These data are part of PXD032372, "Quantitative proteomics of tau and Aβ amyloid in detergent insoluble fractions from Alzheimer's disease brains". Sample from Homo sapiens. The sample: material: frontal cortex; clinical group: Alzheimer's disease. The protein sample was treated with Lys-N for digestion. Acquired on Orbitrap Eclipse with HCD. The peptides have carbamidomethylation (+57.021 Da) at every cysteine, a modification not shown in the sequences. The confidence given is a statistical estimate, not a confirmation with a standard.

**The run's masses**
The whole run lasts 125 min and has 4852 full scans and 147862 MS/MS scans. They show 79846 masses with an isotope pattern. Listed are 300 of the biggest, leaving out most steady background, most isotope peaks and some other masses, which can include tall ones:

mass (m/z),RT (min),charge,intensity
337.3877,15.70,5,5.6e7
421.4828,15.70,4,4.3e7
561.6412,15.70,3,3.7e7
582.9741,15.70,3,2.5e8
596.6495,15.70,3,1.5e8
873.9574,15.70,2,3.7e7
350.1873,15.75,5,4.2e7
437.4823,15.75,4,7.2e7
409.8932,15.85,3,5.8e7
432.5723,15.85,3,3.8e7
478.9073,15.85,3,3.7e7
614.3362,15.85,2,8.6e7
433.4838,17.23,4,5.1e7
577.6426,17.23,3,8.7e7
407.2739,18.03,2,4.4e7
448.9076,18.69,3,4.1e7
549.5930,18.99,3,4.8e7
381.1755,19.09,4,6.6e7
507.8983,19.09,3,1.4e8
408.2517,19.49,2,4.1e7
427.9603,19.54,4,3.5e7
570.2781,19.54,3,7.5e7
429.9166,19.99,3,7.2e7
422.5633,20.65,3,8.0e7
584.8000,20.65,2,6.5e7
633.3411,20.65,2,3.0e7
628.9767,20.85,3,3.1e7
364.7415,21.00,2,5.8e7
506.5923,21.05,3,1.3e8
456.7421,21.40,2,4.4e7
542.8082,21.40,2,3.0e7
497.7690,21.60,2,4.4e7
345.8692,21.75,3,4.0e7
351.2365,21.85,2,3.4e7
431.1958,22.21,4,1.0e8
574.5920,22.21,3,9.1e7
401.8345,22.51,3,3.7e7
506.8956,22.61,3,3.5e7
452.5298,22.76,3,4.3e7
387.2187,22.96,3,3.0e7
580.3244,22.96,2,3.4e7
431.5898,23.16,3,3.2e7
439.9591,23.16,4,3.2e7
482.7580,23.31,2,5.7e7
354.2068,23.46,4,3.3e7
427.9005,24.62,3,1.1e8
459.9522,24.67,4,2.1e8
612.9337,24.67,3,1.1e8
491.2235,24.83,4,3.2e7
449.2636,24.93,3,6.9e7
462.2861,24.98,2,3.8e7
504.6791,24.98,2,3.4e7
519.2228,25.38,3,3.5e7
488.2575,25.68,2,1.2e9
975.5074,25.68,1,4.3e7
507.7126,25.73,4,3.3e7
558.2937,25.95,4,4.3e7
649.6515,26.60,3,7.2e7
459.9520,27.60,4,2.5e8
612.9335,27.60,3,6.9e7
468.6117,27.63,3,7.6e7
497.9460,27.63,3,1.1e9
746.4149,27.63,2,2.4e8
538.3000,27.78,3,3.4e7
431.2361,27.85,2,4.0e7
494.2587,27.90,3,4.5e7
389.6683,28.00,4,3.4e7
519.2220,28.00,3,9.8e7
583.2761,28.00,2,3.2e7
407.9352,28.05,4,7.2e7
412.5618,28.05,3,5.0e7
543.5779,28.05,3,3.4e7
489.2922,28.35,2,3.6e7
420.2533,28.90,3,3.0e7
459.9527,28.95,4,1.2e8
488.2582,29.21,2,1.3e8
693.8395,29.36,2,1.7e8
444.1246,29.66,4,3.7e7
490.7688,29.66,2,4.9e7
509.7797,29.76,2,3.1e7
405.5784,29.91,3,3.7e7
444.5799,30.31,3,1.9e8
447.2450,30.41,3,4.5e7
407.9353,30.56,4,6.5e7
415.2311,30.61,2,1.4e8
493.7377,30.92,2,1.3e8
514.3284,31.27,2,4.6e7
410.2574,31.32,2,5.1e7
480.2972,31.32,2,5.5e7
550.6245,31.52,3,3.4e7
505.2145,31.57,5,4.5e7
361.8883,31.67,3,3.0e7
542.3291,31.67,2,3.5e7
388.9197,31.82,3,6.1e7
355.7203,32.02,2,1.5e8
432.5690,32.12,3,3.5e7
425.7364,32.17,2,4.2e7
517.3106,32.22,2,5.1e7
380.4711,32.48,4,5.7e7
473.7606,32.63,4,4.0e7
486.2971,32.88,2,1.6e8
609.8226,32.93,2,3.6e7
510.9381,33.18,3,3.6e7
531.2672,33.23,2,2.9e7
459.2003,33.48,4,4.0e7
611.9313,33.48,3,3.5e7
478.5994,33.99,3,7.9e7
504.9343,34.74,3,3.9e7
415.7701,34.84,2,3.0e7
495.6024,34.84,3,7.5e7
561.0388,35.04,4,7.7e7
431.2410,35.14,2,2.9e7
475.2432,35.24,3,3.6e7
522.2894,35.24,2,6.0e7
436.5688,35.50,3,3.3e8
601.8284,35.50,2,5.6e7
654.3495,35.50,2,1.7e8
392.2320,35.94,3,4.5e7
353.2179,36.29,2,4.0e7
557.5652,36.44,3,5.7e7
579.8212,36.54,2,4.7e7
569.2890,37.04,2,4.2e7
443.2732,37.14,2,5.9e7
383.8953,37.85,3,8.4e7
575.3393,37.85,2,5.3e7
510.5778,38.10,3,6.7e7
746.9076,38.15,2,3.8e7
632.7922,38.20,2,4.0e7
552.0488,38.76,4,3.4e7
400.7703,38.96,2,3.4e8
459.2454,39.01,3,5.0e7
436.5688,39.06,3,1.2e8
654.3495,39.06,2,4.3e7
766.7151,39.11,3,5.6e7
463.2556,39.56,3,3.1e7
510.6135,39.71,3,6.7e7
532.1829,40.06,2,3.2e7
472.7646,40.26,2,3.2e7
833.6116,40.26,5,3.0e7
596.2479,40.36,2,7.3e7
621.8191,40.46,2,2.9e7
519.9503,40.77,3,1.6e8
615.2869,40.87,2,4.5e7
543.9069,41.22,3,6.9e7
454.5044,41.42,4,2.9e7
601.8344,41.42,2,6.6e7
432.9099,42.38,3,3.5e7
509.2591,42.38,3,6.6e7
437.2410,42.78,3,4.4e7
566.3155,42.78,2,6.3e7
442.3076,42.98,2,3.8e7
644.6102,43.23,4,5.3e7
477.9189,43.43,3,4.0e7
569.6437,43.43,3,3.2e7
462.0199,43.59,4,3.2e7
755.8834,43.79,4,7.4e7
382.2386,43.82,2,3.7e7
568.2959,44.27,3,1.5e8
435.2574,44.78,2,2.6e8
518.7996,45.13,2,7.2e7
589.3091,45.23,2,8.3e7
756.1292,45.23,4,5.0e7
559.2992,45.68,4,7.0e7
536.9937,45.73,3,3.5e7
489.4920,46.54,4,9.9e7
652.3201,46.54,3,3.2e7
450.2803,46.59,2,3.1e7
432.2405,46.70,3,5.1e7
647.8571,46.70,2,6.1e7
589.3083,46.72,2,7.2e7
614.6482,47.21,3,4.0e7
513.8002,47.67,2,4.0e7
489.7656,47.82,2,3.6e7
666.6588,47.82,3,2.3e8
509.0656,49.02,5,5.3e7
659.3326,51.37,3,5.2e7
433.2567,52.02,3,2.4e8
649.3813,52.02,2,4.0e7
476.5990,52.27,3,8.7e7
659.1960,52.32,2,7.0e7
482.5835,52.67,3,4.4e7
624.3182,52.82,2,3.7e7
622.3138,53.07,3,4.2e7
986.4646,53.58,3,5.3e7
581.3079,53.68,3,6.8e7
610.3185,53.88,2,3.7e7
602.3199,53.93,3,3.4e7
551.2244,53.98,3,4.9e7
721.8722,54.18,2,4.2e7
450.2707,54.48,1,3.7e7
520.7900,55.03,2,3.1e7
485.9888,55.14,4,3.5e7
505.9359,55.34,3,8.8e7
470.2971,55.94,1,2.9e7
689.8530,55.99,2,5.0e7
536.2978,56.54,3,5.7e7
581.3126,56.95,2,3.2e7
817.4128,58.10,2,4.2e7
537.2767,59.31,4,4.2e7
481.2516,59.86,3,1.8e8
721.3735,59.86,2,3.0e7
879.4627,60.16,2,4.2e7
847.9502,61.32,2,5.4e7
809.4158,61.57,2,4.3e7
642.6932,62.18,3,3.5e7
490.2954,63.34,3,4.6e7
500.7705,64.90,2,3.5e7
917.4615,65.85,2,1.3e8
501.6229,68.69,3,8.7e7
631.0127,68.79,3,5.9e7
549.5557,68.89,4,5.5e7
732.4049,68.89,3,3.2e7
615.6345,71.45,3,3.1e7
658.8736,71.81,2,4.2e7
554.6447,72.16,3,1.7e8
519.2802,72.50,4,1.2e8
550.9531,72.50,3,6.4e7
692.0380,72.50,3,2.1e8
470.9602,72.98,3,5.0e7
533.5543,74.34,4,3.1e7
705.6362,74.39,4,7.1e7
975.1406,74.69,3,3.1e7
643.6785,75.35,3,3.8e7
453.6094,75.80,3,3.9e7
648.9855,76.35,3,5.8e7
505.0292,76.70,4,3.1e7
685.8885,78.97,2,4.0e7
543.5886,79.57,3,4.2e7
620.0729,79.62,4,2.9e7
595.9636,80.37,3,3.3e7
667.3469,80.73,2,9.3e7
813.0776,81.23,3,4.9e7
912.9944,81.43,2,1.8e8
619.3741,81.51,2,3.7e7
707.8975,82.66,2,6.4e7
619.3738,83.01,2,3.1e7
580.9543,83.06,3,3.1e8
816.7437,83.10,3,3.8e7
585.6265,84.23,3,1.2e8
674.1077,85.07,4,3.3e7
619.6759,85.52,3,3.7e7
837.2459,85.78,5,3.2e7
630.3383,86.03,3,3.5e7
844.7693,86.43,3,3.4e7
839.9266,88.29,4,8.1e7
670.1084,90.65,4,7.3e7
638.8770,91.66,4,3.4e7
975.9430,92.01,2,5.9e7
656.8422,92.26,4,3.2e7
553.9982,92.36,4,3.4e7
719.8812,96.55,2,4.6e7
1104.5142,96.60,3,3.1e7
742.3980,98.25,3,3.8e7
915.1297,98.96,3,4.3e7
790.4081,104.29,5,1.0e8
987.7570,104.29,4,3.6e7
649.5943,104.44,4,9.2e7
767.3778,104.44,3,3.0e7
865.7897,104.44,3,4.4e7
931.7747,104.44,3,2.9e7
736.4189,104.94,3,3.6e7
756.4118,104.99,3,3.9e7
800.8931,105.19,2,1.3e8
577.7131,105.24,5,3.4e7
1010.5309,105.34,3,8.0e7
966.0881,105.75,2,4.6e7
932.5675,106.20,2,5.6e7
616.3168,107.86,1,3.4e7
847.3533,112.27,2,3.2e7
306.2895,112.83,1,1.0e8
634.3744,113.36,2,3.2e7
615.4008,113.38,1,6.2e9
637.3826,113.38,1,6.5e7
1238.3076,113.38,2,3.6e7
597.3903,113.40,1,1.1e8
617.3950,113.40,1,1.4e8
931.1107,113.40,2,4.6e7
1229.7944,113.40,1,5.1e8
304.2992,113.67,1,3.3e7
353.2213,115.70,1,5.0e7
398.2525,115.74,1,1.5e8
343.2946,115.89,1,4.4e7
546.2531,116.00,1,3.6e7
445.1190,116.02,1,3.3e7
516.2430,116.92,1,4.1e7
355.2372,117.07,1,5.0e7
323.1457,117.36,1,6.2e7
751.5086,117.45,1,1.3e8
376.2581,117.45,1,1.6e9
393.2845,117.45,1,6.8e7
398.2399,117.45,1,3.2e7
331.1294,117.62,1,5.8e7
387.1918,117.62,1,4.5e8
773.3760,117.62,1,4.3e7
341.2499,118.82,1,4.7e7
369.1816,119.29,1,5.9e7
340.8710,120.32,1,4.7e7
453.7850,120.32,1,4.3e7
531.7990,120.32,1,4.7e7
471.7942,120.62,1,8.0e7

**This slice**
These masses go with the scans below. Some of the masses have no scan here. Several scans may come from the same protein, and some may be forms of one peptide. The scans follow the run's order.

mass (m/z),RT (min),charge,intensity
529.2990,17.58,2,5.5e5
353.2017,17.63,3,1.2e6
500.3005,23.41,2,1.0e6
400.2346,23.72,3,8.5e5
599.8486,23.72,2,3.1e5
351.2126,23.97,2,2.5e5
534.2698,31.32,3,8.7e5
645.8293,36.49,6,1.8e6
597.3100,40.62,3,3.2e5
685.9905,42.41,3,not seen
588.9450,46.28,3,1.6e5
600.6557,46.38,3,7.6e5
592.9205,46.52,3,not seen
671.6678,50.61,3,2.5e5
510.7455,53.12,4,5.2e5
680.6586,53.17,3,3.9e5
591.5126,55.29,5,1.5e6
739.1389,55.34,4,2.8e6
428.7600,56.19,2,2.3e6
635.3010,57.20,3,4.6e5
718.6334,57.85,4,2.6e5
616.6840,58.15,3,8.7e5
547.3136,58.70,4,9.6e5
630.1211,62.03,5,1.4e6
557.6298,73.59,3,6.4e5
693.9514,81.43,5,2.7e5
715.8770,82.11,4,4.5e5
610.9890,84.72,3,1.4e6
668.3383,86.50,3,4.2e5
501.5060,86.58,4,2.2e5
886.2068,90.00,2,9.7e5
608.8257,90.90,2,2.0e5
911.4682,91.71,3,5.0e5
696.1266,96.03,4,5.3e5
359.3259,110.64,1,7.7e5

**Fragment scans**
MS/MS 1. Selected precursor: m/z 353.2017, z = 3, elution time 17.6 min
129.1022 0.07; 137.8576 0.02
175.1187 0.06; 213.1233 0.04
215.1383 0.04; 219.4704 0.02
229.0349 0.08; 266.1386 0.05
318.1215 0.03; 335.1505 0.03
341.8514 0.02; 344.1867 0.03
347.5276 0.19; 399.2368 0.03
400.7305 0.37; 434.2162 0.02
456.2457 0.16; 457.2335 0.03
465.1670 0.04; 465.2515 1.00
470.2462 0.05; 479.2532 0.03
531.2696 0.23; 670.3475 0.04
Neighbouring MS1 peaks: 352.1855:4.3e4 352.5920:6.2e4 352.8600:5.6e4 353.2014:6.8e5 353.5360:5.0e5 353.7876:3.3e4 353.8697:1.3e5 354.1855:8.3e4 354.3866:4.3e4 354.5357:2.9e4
Ranked matches:
1. KEIRPVCR | 99%
Fragment matches: 465.25 [y7^2] | 400.73 [y6^2] | 531.27 [y4] | 347.53 [precursor-NH3^3] | 456.25 [y7-H2O^2] | 175.12 [y1] | 266.14 [y4^2] | 670.35 [y5-NH3] | 318.12 [y2-NH3] | 344.19 [y5^2] | 335.15 [y2] | 399.24 [int. EIR] | 434.22 [y3]

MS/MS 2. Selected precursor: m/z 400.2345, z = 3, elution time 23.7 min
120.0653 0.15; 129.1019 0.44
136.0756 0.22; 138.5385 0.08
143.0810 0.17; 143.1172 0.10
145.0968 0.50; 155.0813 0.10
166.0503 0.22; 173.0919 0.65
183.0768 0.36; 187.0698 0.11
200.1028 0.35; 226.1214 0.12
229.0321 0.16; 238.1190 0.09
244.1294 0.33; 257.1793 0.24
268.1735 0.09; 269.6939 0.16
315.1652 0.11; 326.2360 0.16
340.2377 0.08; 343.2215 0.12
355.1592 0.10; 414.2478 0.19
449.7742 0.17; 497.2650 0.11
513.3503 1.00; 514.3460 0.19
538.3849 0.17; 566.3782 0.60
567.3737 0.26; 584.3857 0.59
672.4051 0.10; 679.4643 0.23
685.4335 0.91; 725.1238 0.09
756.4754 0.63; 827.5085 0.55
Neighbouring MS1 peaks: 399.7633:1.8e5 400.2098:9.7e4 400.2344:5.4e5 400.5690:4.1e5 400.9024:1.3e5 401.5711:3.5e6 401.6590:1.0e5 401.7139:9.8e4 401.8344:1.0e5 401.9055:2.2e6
Ranked matches:
1. AQTAAATAPRIK | 99%
Fragment matches: 513.35 [y4] | 685.43 [y6] | 173.09 [int. TA] | 756.48 [y7] | 584.39 [y5] | 827.51 [y8] | 145.10 [int. TA-CO] | 129.10 [y1-H2O] | 183.08 [b2-NH3] | 200.10 [b2] | 244.13 [int. TAA] | 257.18 [y4^2] | 449.77 [y9^2] | 143.08 [int. AA] | 343.22 [y6^2] | 315.17 [int. TAAA] | 355.16 [b4-NH3] | 155.08 [int. TA-H2O]

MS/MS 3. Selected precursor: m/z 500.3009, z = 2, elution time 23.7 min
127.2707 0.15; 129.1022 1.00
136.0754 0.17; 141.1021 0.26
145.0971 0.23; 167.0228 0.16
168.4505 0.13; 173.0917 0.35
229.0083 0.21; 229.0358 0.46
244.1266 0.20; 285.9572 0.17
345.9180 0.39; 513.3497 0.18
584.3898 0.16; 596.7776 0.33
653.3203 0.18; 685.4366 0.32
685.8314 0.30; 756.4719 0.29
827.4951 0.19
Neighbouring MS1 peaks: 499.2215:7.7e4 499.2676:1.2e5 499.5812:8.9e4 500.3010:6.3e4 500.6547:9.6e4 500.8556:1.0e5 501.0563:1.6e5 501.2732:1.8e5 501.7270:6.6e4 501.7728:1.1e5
Compared with scan 2, this peptide measures about 199.09 Da lighter. The peaks in common include that scan's y4, y5, y6, y7 and y8.
Ranked matches:
1. TAAATAPRIK | 99%
Fragment matches: 129.10 [y1-H2O] | 173.09 [b2] | 685.44 [y6] | 756.47 [y7] | 145.10 [a2] | 244.13 [b3] | 827.50 [y8] | 513.35 [y4] | 584.39 [y5]

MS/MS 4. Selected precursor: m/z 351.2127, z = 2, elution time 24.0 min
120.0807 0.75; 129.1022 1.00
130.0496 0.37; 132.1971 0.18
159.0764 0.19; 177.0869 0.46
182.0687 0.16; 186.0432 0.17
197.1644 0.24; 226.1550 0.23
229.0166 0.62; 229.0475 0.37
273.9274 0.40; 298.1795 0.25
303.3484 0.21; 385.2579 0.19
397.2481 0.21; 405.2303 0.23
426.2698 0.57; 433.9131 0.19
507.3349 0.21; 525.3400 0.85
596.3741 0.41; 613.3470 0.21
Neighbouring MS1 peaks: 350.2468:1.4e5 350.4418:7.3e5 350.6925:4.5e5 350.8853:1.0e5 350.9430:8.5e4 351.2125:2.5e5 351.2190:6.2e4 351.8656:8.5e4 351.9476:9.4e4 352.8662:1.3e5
Ranked matches:
1. KPSLVAS | 75%
Fragment matches: 525.34 [b5] | 426.27 [b4] | 177.09 [y2] | 596.37 [b6] | 226.16 [b2] | 159.08 [y2-H2O]

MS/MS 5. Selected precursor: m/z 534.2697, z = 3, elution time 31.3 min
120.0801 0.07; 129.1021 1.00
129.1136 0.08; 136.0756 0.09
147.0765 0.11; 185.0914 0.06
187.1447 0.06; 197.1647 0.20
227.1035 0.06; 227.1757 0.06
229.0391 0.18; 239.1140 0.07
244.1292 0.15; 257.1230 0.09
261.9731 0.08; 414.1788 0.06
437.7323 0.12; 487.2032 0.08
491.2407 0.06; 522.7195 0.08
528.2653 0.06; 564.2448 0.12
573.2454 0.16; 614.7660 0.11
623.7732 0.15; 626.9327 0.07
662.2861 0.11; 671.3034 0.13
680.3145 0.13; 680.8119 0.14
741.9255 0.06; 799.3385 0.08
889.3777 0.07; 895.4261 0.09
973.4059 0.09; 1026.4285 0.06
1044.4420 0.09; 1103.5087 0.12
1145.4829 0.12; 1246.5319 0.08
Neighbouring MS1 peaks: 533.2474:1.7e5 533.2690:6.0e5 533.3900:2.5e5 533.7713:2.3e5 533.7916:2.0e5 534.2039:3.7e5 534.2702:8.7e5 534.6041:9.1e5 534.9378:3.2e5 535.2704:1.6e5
Ranked matches:
1. KILTTASSHEFEHT | 99%
Fragment matches: 573.25 [y10^2] | 623.77 [y11^2] | 680.81 [y12^2 13C] | 671.30 [y12-H2O^2] | 680.31 [y12^2] | 1145.48 [y10] | 564.24 [y10-H2O^2] | 662.29 [y5] | 614.77 [y11-H2O^2] | 1044.44 [y9] | 973.41 [y8] | 257.12 [y2] | 487.20 [y8^2] | 799.34 [y6] | 522.72 [y9^2] | 1246.53 [y11] | 239.11 [y2-H2O] | 120.08 [immonium F] | 1026.43 [y9-H2O] | 414.18 [int. HEF] | 528.27 [precursor-H2O^3]

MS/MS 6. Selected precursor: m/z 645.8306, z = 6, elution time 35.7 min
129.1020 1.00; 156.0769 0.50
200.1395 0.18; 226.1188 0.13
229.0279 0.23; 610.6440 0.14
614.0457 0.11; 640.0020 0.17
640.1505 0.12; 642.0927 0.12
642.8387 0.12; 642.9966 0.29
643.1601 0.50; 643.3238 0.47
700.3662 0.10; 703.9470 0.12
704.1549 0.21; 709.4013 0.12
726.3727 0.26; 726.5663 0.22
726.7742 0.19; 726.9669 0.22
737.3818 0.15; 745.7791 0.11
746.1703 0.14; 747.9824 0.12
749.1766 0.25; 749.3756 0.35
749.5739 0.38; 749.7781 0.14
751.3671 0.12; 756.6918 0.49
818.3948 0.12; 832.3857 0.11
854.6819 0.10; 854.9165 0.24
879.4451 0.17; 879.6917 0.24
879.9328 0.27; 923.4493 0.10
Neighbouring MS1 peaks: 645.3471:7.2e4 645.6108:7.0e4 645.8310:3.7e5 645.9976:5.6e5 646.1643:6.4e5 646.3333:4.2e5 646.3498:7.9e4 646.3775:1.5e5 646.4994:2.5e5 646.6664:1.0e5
Ranked matches: unidentified

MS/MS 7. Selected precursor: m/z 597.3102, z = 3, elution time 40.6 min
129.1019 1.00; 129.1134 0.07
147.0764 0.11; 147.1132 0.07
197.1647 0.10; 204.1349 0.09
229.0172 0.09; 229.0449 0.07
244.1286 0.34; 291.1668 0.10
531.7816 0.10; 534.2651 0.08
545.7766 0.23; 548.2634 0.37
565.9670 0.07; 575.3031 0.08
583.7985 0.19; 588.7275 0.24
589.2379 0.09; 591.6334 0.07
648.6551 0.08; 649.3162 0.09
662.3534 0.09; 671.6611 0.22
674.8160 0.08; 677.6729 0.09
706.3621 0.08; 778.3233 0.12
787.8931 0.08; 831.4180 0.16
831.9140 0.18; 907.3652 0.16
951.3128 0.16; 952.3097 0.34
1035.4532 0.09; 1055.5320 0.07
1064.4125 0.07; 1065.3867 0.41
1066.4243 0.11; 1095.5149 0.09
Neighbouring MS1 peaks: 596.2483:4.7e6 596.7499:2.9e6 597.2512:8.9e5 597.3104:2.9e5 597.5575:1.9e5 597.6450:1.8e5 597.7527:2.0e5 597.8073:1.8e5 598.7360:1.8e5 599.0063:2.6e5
Ranked matches:
1. KSLLALEKEEEEERS | 90%
Fragment matches: 831.91 [y14^2 13C] | 831.42 [y14^2] | 907.37 [y7] | 778.32 [y6] | 1035.45 [y8] | 674.82 [y11^2] | 787.89 [y13^2] | 591.63 [precursor-NH3^3] | 129.11 [immonium R]

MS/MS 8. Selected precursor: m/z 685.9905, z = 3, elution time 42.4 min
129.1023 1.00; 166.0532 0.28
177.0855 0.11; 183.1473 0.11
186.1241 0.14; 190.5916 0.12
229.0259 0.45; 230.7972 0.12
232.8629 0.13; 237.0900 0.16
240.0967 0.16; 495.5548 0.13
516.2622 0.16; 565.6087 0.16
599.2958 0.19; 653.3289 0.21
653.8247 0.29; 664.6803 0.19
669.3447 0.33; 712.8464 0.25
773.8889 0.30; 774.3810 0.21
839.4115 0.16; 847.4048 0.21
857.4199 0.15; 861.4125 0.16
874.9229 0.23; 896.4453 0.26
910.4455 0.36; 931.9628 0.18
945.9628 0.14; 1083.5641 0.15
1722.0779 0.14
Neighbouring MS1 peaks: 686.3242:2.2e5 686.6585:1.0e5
Ranked matches:
1. KARLAEQAERYDDMAAAM(+15.99) | 90%
Fragment matches: 910.45 [b16^2] | 773.89 [b13^2] | 166.05 [y1] | 874.92 [b15^2] | 839.41 [b14^2] | 237.09 [y2] | 945.96 [b17^2]

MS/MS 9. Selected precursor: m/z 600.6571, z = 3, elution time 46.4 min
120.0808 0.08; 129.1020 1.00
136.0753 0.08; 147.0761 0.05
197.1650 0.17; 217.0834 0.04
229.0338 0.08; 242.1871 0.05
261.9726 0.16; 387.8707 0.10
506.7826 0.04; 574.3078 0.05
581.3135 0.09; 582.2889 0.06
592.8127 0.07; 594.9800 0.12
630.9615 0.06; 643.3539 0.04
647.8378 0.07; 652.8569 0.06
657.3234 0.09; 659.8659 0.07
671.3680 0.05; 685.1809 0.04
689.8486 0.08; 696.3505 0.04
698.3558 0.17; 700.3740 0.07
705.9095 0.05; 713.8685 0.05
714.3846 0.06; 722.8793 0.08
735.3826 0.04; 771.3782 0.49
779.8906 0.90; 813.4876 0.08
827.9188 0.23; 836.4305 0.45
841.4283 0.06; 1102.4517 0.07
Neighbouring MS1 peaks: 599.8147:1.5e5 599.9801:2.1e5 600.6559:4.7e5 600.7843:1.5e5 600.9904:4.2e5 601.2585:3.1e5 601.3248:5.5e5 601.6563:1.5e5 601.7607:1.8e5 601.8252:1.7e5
Ranked matches:
1. KIYTFNQSRYPRIN | 90%
Fragment matches: 779.89 [y12^2] | 771.38 [y12-NH3^2] | 836.43 [y13^2] | 827.92 [y13-NH3^2] | 698.36 [y11^2] | 594.98 [precursor-NH3^3] | 120.08 [immonium F] | 136.08 [immonium Y] | 689.85 [y11-NH3^2] | 647.84 [y10^2] | 242.19 [b2] | 574.31 [y9^2]

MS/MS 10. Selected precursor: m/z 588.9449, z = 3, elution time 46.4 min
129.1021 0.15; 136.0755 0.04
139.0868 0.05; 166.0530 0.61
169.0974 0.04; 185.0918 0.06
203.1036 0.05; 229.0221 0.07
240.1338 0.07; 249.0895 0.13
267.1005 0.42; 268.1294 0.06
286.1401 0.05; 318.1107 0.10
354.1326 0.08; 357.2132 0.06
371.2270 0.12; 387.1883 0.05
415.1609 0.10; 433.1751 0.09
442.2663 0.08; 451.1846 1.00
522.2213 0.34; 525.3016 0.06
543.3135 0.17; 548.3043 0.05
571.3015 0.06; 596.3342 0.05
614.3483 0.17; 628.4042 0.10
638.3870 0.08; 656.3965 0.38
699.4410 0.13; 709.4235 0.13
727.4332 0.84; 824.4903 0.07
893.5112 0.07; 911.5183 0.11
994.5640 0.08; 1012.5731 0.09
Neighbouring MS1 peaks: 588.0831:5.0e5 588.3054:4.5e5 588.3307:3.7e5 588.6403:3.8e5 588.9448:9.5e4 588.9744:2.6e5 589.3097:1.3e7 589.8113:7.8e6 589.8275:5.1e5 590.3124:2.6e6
Ranked matches: unidentified
Part of the spectrum fits: KEITALAPSTM(+15.99), charge 2, m/z 589.31; its peaks: 166.05 [y1] | 267.10 [y2] | 354.13 [y3] | 371.23 [b3] | 451.18 [y4] | 522.22 [y5] | 543.31 [b5] | 656.40 [b6] | 727.43 [b7] | 824.49 [b8] | 911.52 [b9] | 1012.57 [b10]

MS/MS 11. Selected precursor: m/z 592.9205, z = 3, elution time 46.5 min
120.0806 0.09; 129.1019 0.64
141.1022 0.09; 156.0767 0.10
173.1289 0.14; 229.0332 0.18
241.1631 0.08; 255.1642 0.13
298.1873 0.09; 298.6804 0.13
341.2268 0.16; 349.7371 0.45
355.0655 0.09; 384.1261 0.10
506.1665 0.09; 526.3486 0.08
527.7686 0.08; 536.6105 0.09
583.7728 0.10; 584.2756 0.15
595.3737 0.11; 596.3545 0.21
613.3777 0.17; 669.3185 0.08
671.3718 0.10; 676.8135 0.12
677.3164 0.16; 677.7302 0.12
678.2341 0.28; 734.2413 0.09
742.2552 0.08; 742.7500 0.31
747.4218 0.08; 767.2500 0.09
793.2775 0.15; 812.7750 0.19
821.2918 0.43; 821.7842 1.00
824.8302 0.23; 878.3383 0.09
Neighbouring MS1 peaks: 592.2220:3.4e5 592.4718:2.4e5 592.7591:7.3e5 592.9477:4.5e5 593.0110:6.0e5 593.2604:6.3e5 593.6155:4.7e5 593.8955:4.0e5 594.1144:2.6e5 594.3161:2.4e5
Ranked matches: unidentified

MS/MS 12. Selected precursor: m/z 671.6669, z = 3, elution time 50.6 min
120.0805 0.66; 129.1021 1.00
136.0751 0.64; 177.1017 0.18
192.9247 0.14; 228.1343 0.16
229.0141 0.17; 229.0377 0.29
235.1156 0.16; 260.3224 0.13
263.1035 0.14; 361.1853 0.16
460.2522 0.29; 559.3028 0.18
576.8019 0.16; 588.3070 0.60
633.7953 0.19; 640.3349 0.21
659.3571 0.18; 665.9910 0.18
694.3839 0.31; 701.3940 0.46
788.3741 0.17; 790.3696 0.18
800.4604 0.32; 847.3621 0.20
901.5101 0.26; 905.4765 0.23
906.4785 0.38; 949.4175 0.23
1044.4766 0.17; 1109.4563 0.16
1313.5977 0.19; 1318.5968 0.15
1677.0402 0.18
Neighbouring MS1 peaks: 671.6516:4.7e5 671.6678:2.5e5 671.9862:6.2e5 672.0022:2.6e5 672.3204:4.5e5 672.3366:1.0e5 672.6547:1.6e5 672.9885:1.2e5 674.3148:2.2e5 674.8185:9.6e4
Ranked matches:
1. KSSGAGSTSDAYTVIQVGRE | 90%
Fragment matches: 136.08 [immonium Y] | 588.31 [y5] | 701.39 [y6] | 800.46 [y7] | 460.25 [y4] | 901.51 [y8] | 949.42 [b11] | 665.99 [precursor-NH3^3] | 559.30 [y10-H2O^2] | 361.19 [y3]

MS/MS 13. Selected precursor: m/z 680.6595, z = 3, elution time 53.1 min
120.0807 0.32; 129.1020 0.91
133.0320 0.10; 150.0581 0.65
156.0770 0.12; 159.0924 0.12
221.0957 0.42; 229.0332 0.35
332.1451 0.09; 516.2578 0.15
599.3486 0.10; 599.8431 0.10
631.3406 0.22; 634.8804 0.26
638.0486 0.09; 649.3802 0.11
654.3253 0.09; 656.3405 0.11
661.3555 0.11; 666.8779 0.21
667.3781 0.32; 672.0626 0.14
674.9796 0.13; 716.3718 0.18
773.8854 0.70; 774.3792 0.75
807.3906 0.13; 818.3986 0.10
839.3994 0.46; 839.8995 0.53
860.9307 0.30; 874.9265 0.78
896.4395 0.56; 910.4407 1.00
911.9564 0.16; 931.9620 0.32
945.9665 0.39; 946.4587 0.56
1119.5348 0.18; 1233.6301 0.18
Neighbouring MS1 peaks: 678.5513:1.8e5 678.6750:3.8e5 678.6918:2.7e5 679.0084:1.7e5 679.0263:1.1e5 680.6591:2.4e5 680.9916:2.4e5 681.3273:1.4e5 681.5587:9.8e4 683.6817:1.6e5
Against scan 8, the neutral mass is about 15.99 Da lighter. Recurring here: scan 8's b13^2, b14^2, b15^2, b16^2 and b17^2. Moved by the same mass: scan 8's y1 to 150.06, y2 to 221.10.
Ranked matches:
1. KARLAEQAERYDDMAAAM | 90%
Fragment matches: 910.44 [b16^2] | 874.93 [b15^2] | 773.89 [b13^2] | 150.06 [y1] | 839.90 [b14^2 13C] | 839.40 [b14^2] | 221.10 [y2] | 945.97 [b17^2] | 716.37 [b12^2] | 674.98 [precursor-NH3^3]

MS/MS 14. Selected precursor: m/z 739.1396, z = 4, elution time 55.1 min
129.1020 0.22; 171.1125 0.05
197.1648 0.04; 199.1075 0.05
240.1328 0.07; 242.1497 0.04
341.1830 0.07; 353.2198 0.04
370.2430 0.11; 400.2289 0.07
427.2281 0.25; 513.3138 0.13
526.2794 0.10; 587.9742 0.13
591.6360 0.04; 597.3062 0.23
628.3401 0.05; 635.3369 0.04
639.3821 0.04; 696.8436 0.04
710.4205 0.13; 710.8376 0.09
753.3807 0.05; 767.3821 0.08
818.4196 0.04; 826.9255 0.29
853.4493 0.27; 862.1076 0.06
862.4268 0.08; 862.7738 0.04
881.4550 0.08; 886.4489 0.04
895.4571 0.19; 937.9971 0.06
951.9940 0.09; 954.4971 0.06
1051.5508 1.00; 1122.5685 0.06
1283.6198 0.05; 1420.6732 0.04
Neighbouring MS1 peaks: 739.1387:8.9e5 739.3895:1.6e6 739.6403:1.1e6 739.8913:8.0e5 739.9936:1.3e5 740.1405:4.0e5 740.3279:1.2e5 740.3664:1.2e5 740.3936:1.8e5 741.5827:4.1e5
Ranked matches:
1. KQLPTAAPDKTEVTGDHIPTPQDLPQR | 90%
Fragment matches: 1051.55 [y9] | 826.93 [b16^2] | 853.45 [y7] | 427.23 [y7^2] | 597.31 [b17^3] | 895.46 [b17^2] | 513.31 [y4] | 710.42 [b7] | 370.24 [b3] | 526.28 [y9^2] | 951.99 [b18^2] | 240.13 [b2-NH3] | 341.18 [int. PDK] | 400.23 [y3] | 1122.57 [y20^2] | 954.50 [y8] | 862.11 [y24^3] | 171.11 [int. PT-CO] | 628.34 [y5] | 199.11 [int. PT] | 886.45 [b17-H2O^2] | 242.15 [int. QL] | 353.22 [b3-NH3] | 639.38 [b6] | 818.42 [b16-NH3^2]

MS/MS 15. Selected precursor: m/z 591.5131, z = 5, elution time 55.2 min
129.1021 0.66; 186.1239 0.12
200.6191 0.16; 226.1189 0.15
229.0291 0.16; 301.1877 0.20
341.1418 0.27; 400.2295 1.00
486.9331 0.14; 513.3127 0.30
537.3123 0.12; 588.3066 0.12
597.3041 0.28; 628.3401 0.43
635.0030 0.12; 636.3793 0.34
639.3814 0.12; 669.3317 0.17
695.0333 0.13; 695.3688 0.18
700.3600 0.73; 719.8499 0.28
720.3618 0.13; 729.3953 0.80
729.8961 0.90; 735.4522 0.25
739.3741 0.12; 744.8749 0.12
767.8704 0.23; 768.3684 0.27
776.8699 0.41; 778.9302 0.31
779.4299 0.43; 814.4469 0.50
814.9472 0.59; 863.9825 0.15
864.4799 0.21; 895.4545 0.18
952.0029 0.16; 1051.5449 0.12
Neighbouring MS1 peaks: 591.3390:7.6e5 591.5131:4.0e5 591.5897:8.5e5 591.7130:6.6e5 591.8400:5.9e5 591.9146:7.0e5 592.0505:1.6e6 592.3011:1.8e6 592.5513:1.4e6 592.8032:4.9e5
Same neutral mass as scan 14, at another charge and at about the same time. The peaks in common include scan 14's b6, b17^2, b17^3, b18^2, y3, y4, y5 and y9.
Ranked matches:
1. KQLPTAAPDKTEVTGDHIPTPQDLPQR | 60%
Fragment matches: 400.23 [y3] | 700.36 [y12-NH3^2] | 628.34 [y5] | 513.31 [y4] | 597.30 [b17^3] | 895.45 [b17^2] | 200.62 [y3^2] | 952.00 [b18^2] | 635.00 [b18^3] | 639.38 [b6] | 739.37 [y6-NH3] | 1051.54 [y9]
Likely interfering peptide: KVRGVDRTPYLGDVAVVVHPGK, charge 4, m/z 591.34; its peaks: 301.19 [y3] | 537.31 [y5] | 636.38 [y6] | 735.45 [y7]

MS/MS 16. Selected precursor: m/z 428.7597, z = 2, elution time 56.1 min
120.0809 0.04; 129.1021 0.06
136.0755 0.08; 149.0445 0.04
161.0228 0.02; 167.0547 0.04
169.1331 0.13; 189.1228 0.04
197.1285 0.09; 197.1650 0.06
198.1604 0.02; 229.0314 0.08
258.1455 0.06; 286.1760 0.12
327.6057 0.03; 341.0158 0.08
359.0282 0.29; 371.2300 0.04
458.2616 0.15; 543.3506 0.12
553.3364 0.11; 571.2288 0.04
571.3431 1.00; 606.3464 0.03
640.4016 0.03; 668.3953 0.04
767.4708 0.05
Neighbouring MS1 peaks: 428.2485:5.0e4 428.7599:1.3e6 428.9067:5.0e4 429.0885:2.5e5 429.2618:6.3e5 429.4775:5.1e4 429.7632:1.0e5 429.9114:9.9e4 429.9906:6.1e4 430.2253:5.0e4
Ranked matches:
1. KESLLPVA | 98%
Fragment matches: 571.34 [b5] | 458.26 [b4] | 169.13 [int. PV-CO] | 543.35 [a5] | 286.18 [y3] | 553.34 [b5-H2O] | 197.13 [int. PV] | 258.15 [b2] | 767.47 [b7] | 189.12 [y2] | 668.40 [b6] | 640.40 [a6]

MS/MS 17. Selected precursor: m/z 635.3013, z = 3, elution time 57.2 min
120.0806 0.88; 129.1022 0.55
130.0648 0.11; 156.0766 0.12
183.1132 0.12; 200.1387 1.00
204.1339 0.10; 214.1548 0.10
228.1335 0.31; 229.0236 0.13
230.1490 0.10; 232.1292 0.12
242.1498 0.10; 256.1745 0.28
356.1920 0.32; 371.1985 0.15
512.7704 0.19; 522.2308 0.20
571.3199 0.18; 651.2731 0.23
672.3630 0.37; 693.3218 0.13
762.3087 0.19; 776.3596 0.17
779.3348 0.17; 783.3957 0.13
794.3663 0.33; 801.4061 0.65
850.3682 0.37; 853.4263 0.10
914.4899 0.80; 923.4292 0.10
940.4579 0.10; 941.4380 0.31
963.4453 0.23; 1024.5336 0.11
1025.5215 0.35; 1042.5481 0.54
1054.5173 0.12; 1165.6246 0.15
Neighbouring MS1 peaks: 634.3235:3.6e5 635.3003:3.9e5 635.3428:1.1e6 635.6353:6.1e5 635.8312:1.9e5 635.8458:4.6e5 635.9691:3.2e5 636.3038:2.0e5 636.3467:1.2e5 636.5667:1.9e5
Ranked matches:
1. KTSDFNTFLAQEGCTKG | 99%
Fragment matches: 120.08 [immonium F] | 850.37 [y8] | 794.37 [b7] | 941.44 [b8] | 963.45 [y9] | 651.27 [y6] | 522.23 [y5] | 762.31 [y7-NH3] | 776.36 [b7-H2O] | 779.33 [y7] | 693.32 [b6] | 1054.52 [b9] | 923.43 [b8-H2O] | 230.15 [b2] | 204.13 [y2]

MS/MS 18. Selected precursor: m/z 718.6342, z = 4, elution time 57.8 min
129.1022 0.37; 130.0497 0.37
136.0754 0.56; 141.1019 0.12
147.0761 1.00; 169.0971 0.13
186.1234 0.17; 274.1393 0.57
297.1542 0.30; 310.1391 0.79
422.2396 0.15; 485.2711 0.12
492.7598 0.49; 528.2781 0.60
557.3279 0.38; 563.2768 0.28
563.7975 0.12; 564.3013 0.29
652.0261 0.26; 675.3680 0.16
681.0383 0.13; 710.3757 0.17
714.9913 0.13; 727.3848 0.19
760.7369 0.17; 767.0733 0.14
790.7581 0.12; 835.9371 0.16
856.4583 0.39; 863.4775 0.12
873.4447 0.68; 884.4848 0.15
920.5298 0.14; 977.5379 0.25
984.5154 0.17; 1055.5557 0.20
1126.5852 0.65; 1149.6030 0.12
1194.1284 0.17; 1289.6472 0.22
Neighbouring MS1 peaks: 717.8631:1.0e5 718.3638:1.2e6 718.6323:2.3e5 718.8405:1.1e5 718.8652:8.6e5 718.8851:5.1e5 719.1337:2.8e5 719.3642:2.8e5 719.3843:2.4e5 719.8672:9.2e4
Ranked matches:
1. KELNTLRVTRSAAPSTLDSSSTAPAQLG | 60%
Fragment matches: 652.03 [b18^3] | 977.54 [b18^2] | 1055.56 [b20-H2O^2] | 1194.13 [b23^2] | 681.04 [b19^3] | 1149.60 [b22-H2O^2] | 485.27 [b4] | 863.48 [b16^2]

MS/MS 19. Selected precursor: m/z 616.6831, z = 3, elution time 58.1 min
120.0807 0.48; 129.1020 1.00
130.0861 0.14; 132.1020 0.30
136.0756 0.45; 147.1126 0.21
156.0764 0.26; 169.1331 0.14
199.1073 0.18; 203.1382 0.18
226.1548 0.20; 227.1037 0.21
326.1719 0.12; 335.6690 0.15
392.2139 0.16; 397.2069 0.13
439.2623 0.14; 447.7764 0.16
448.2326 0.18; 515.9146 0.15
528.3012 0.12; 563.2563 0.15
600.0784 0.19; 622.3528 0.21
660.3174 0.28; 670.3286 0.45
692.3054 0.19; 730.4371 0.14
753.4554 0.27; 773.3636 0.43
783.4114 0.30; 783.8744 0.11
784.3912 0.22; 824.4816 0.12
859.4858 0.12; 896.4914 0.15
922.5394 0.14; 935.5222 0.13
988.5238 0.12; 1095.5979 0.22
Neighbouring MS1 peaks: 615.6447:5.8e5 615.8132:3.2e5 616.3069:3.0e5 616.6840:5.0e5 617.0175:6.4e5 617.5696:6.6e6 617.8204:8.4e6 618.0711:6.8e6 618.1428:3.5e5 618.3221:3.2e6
Ranked matches:
1. KFQEHIIQAPKPVEAI | 99%
Fragment matches: 120.08 [immonium F] | 670.33 [b5] | 783.41 [b6] | 132.10 [y1] | 753.46 [y7] | 1095.60 [b9] | 622.35 [int. PKPVEA] | 203.14 [y2] | 392.21 [b6^2] | 896.49 [b7] | 335.67 [b5^2] | 935.52 [y9-NH3] | 397.21 [int. PVEA] | 528.30 [y5] | 326.17 [int. PVE] | 824.48 [y8]

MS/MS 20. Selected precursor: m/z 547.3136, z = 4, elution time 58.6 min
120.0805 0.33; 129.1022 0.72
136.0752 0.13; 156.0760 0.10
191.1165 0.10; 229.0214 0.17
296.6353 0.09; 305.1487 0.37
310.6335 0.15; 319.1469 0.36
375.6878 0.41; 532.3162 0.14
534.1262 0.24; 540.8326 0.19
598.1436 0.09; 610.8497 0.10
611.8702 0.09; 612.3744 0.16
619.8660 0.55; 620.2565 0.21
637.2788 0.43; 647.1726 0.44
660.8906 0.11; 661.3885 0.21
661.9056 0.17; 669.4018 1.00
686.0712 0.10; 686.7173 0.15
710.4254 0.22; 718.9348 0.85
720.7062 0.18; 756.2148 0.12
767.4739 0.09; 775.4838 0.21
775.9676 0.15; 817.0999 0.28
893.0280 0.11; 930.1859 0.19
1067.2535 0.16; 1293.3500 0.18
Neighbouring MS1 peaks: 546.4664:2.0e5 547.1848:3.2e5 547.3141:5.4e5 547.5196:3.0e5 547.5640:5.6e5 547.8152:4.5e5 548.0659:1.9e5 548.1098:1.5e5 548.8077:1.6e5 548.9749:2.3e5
Ranked matches:
1. KNCPHIVVGTPGRILALARN | 90%
Fragment matches: 669.40 [y13^2] | 718.93 [y14^2] | 619.87 [y12^2] | 637.28 [b5] | 375.69 [b6^2] | 319.15 [b5^2] | 710.43 [y14-NH3^2] | 775.48 [y15^2] | 620.26 [b5-NH3] | 540.83 [y10^2] | 310.63 [b5-NH3^2] | 686.72 [y19^3] | 532.32 [y10-NH3^2] | 660.89 [y13-NH3^2]

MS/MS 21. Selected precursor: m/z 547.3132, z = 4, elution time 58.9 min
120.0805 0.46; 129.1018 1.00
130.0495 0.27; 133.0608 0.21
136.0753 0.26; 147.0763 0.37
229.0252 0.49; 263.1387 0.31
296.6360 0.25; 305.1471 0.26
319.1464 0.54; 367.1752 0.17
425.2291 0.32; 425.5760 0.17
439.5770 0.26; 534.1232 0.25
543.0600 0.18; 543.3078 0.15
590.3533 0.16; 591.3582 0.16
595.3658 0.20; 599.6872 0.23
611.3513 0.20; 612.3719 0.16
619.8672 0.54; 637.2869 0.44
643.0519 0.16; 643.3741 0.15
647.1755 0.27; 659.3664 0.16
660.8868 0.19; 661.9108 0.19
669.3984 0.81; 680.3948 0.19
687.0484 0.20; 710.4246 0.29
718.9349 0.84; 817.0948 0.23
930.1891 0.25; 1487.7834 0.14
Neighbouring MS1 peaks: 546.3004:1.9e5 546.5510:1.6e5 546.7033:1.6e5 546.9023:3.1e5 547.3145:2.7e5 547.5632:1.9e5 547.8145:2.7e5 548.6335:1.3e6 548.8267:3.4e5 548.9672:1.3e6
Same precursor as scan 20 and at about the same time. Recurring here: scan 20's b5, b5^2, y12^2, y13^2 and y14^2.
Ranked matches:
1. KNCPHIVVGTPGRILALARN | 90%
Fragment matches: 718.93 [y14^2] | 669.40 [y13^2] | 319.15 [b5^2] | 619.87 [y12^2] | 637.29 [b5] | 425.23 [b7^2] | 710.42 [y14-NH3^2] | 133.06 [y1] | 611.35 [y12-NH3^2] | 595.37 [y17^3] | 660.89 [y13-NH3^2] | 543.06 [precursor-NH3^4] | 367.18 [b6-NH3^2] | 591.36 [y11^2] | 543.31 [precursor-NH3^4 13C]

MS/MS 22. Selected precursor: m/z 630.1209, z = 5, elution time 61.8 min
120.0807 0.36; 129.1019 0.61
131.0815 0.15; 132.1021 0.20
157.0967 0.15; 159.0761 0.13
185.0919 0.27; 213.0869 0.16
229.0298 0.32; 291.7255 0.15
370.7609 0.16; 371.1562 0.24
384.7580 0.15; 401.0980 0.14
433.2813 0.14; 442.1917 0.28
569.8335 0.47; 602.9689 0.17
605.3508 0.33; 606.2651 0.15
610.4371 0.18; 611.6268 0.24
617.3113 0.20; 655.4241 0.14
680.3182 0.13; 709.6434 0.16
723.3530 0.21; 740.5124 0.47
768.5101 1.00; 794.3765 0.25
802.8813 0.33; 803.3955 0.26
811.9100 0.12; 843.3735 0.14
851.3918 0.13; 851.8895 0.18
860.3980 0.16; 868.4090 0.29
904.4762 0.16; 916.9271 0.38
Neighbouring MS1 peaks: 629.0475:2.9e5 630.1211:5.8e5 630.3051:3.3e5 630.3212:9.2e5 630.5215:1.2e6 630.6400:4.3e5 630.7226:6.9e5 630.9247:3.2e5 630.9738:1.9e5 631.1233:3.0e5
Ranked matches: none found

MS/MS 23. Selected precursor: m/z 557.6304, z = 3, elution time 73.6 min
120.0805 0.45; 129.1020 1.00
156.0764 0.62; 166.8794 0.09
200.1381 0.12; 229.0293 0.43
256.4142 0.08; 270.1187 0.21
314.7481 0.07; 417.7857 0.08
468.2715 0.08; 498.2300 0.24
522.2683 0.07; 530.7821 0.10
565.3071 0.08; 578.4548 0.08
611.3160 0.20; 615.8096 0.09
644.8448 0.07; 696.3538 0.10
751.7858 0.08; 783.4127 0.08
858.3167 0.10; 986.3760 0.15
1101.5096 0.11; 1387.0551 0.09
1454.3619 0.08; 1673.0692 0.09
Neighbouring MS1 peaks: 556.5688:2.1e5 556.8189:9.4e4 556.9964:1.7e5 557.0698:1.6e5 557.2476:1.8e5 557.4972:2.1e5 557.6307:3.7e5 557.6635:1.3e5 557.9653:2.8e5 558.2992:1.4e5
Ranked matches:
1. KEIAKLDDFLDLNH | 90%
Fragment matches: 156.08 [y1] | 120.08 [immonium F] | 498.23 [y4] | 270.12 [y2] | 611.32 [y5] | 200.14 [int. AK] | 1101.51 [y9] | 530.78 [b9^2] | 644.84 [b11^2] | 522.27 [b9-NH3^2]

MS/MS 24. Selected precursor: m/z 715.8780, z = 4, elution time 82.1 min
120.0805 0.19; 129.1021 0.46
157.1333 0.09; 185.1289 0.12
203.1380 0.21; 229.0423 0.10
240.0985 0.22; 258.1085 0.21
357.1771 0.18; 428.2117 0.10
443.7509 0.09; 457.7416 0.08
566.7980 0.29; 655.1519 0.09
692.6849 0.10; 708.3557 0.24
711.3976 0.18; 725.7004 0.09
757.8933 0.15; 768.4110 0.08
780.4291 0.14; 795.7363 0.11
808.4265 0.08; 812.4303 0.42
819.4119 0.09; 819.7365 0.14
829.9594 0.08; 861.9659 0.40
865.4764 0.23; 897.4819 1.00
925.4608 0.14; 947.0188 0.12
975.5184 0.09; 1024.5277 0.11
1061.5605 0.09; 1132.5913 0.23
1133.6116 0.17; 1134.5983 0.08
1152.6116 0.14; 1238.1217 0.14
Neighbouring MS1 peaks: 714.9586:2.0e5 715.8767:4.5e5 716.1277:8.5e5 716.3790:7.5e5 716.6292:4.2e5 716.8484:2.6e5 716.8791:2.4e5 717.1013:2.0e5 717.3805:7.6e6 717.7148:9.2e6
Ranked matches:
1. KKLGNNCVFAPADVTSEKDVQTALALA | 90%
Fragment matches: 129.10 [b2^2] | 566.80 [b10^2] | 708.36 [b13^2] | 1132.59 [b10] | 203.14 [y2] | 120.08 [immonium F] | 757.89 [b14^2] | 185.13 [y2-H2O] | 1061.56 [b9] | 457.74 [b8^2] | 808.43 [b15^2]

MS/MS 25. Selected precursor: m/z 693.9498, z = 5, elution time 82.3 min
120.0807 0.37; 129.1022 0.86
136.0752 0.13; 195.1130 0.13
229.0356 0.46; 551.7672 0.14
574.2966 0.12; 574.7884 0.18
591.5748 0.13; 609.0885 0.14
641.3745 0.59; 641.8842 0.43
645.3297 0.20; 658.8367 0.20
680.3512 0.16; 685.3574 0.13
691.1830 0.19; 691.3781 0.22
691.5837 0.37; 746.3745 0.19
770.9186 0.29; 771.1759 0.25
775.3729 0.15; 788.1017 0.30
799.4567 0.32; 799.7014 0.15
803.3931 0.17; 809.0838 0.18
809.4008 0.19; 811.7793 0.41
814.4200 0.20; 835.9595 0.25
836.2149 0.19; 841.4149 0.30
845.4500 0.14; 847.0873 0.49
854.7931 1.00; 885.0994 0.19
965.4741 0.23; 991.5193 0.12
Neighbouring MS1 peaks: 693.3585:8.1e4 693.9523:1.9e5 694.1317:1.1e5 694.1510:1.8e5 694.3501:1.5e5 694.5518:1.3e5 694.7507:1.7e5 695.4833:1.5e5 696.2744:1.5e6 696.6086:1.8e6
Ranked matches:
1. KKEPMEALNTAQGARDFIYSLHSTERSCLL | 60%
Fragment matches: 129.10 [b2^2] | 847.09 [y22^3] | 120.08 [immonium F] | 965.47 [y8] | 814.42 [b7] | 809.08 [y21^3] | 775.37 [y20^3] | 551.77 [y9^2] | 136.08 [immonium Y]

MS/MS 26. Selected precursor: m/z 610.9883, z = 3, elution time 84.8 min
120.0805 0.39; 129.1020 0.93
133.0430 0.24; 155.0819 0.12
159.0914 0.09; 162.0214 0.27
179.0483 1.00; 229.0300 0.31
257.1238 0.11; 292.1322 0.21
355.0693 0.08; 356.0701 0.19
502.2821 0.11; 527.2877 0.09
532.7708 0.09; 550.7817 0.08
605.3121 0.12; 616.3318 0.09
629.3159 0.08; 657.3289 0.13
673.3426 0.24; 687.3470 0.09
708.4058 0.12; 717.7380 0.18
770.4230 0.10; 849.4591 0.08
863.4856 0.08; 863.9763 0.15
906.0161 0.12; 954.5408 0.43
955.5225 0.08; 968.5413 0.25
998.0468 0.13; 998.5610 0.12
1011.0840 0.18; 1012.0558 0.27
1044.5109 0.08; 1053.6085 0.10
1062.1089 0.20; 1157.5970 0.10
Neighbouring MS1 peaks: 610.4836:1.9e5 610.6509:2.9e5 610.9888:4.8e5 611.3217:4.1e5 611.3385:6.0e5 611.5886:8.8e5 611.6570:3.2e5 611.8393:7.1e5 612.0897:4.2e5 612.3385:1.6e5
Ranked matches: unidentified

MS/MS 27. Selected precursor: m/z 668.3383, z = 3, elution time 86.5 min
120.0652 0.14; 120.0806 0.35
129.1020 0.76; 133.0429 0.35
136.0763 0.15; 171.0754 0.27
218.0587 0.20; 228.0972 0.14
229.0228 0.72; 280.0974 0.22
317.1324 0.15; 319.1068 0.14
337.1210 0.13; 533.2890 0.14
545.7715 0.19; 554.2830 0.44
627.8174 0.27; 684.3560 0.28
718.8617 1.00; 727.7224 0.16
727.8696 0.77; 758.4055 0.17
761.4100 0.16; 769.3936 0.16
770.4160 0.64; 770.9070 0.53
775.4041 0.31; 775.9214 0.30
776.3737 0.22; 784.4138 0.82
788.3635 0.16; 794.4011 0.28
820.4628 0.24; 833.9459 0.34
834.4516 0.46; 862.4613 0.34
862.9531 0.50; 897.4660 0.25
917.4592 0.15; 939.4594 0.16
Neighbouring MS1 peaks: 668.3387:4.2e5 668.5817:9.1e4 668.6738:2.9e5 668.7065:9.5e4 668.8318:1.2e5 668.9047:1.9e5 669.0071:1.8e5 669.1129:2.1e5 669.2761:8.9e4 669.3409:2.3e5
Ranked matches:
1. KRRTTDFSDFLSIVGCT | 99%
Fragment matches: 718.86 [b12-H2O^2] | 784.41 [b13^2] | 727.87 [b12^2] | 834.45 [b14^2 13C] | 554.28 [b9^2] | 133.04 [immonium C(cam)] | 120.08 [immonium F] | 862.46 [b15^2] | 833.95 [b14^2] | 775.40 [b13-H2O^2] | 684.36 [b11^2] | 627.82 [b10^2] | 280.10 [y2] | 218.06 [int. GC] | 545.77 [b9-NH3^2] | 319.11 [y3-H2O] | 120.07 [y1] | 337.12 [y3]

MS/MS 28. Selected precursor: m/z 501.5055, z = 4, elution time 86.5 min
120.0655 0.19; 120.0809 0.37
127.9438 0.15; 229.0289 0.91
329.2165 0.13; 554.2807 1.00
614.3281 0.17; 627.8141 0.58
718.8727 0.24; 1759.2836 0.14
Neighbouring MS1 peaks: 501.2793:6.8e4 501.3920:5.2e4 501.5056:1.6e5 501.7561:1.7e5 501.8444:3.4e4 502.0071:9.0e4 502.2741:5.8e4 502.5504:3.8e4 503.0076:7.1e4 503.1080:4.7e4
The same neutral mass as scan 27, at another charge and at about the same time. The peaks in common include scan 27's b9^2, b10^2 and y1.
Ranked matches:
1. KRRTTDFSDFLSIVGCT | 60%
Fragment matches: 554.28 [b9^2] | 627.81 [b10^2] | 120.08 [immonium F] | 718.87 [b12-H2O^2] | 120.07 [y1]

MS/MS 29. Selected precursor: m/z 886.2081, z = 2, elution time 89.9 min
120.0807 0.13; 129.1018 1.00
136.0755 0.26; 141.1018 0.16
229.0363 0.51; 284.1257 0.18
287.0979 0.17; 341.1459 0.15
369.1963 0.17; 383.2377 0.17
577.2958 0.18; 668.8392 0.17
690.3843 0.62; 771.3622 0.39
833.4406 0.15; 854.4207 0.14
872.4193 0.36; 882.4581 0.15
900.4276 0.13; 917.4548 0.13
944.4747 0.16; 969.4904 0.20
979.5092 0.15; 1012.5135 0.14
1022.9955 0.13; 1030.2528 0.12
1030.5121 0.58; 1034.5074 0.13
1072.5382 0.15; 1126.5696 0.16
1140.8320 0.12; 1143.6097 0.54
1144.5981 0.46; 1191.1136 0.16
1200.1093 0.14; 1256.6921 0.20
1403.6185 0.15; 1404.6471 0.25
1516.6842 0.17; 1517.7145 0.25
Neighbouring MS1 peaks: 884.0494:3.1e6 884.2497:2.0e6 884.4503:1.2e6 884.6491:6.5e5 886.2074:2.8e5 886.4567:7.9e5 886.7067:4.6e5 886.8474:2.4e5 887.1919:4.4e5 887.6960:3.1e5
Ranked matches: none found

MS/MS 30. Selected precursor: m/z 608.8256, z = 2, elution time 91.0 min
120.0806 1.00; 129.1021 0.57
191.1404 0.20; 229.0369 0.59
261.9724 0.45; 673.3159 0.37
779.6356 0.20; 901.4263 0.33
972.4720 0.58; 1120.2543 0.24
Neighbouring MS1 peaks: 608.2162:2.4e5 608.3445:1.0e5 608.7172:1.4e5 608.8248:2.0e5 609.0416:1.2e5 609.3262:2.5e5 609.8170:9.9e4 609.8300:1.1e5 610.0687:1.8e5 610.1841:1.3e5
Ranked matches:
1. KCGPMVLDALI | 90%
Fragment matches: 972.47 [b9] | 673.32 [b6] | 901.43 [b8]

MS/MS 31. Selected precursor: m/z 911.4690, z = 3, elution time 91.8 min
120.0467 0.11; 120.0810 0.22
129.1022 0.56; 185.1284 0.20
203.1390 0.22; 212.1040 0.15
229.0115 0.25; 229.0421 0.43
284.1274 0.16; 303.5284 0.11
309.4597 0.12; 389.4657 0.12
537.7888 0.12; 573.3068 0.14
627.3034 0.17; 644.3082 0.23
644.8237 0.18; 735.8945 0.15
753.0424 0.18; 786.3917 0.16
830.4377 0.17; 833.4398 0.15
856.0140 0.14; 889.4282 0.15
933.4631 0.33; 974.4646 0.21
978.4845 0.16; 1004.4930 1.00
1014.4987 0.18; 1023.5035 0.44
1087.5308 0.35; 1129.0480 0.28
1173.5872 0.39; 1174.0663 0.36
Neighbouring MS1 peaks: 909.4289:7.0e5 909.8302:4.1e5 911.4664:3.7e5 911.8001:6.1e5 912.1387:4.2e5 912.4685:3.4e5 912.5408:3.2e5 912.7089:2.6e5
Relative to scan 24, the neutral mass is about 128.10 Da lighter. Recurring here: that scan's y2. Shifted by that mass, divided by the ion's charge: that scan's b9 to 933.46 (b8 here), b10 to 1004.49 (b9 here), b13^2 to 644.31 (b12^2 here).
Ranked matches:
1. KLGNNCVFAPADVTSEKDVQTALALA | 90%
Fragment matches: 1004.49 [b9] | 1023.50 [b19^2] | 1173.59 [b22^2] | 1087.53 [b20^2] | 933.46 [b8] | 1129.05 [b21-H2O^2] | 644.31 [b12^2] | 203.14 [y2] | 120.08 [immonium F] | 185.13 [y2-H2O] | 1014.50 [b19-H2O^2] | 786.39 [b7]

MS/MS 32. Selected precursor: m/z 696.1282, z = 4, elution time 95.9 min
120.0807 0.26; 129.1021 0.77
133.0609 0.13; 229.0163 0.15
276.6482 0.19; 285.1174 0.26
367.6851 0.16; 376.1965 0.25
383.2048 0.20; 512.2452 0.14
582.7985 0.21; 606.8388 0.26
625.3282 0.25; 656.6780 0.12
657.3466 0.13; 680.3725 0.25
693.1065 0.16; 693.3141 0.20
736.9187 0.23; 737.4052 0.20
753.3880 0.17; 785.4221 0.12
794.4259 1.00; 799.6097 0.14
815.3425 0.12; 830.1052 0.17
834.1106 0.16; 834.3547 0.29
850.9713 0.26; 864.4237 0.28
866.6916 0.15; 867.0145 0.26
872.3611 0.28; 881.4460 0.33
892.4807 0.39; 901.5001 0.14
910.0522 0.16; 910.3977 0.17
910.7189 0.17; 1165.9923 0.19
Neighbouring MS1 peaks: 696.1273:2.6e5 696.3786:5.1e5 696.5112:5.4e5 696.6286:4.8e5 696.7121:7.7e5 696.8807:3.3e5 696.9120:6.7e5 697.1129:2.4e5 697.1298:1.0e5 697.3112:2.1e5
Ranked matches:
1. KSLIGVRNENTFLDLTVQQIEHLN | 99%
Fragment matches: 794.43 [b14^2] | 892.48 [b16-H2O^2] | 881.45 [y7] | 864.42 [y7-NH3] | 606.84 [b11^2] | 120.08 [immonium F] | 850.97 [b15^2] | 680.37 [b12^2] | 625.33 [y5] | 736.92 [b13^2] | 383.20 [y3] | 753.39 [y6] | 901.50 [b16^2] | 512.25 [y4] | 133.06 [y1] | 785.42 [y13^2]

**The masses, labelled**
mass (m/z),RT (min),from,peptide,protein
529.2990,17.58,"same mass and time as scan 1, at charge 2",KEIRPVCR,DDX39B
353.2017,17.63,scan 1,KEIRPVCR,DDX39B
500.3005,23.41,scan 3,TAAATAPRIK,SDHB
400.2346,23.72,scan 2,AQTAAATAPRIK,SDHB
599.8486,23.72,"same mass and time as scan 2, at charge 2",AQTAAATAPRIK,SDHB
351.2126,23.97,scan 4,KPSLVAS (uncertain),"ARPP19, if the peptide is right"
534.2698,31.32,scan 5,KILTTASSHEFEHT,UGP2
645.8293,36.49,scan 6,unknown,-
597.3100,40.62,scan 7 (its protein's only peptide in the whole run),KSLLALEKEEEEERS,DAAM1 (rests on one peptide)
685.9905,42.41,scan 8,KARLAEQAERYDDMAAAM(+15.99),YWHAG
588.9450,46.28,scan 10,unknown,-
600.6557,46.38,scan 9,KIYTFNQSRYPRIN,UGP2
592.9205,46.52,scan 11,unknown,-
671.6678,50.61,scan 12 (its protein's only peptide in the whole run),KSSGAGSTSDAYTVIQVGRE,RAB11FIP5 (rests on one peptide)
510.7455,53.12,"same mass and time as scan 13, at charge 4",KARLAEQAERYDDMAAAM,YWHAG
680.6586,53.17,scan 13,KARLAEQAERYDDMAAAM,YWHAG
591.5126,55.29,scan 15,KQLPTAAPDKTEVTGDHIPTPQDLPQR (uncertain),"ARPP19, if the peptide is right"
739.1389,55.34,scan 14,KQLPTAAPDKTEVTGDHIPTPQDLPQR,ARPP19
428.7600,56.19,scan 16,KESLLPVA,UGP2
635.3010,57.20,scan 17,KTSDFNTFLAQEGCTKG,CHORDC1
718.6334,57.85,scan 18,KELNTLRVTRSAAPSTLDSSSTAPAQLG (uncertain),"SRPRB, if the peptide is right"
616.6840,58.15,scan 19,KFQEHIIQAPKPVEAI,CHORDC1
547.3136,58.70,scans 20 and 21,KNCPHIVVGTPGRILALARN,DDX39B
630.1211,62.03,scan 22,unknown,-
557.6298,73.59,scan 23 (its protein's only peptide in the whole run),KEIAKLDDFLDLNH,UBLCP1 (rests on one peptide)
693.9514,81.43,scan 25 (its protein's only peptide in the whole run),KKEPMEALNTAQGARDFIYSLHSTERSCLL (uncertain),"TMEM65, if the peptide is right (rests on one peptide)"
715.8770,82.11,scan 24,KKLGNNCVFAPADVTSEKDVQTALALA,HSD17B10
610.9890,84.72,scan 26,unknown,-
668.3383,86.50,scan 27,KRRTTDFSDFLSIVGCT,CHORDC1
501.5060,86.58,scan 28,KRRTTDFSDFLSIVGCT (uncertain),"CHORDC1, if the peptide is right"
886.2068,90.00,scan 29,unknown,-
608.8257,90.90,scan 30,KCGPMVLDALI,SDHB
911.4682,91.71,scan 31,KLGNNCVFAPADVTSEKDVQTALALA,HSD17B10
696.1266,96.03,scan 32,KSLIGVRNENTFLDLTVQQIEHLN,UGP2
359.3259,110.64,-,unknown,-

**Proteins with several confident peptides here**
- Scans 1, 20 and 21: 2 peptides of Spliceosome RNA helicase DDX39B (DDX39B, Q13838). These scans cover residues 163-182 and 233-240 of its 428 residues.
- Scans 2, 3 and 30: 3 peptides of Succinate dehydrogenase [ubiquinone] iron-sulfur subunit, mitochondrial (SDHB, P21912). These scans cover residues 29-40 and 67-77 of its 280 residues.
- Scans 5, 9, 16 and 32: 4 peptides of UTP--glucose-1-phosphate uridylyltransferase (UGP2, Q16851). These scans cover residues 38-51, 127-150 and 184-205 of its 508 residues.
- Scans 17, 19 and 27: 3 peptides of Cysteine and histidine-rich domain-containing protein 1 (CHORDC1, Q9UHD1). These scans cover residues 44-60, 91-106 and 198-214 of its 332 residues. Scan 28 may belong here too.
- Scans 24 and 31: 2 peptides of 3-hydroxyacyl-CoA dehydrogenase type-2 (HSD17B10, Q99714). These scans cover residues 52-78 of its 261 residues.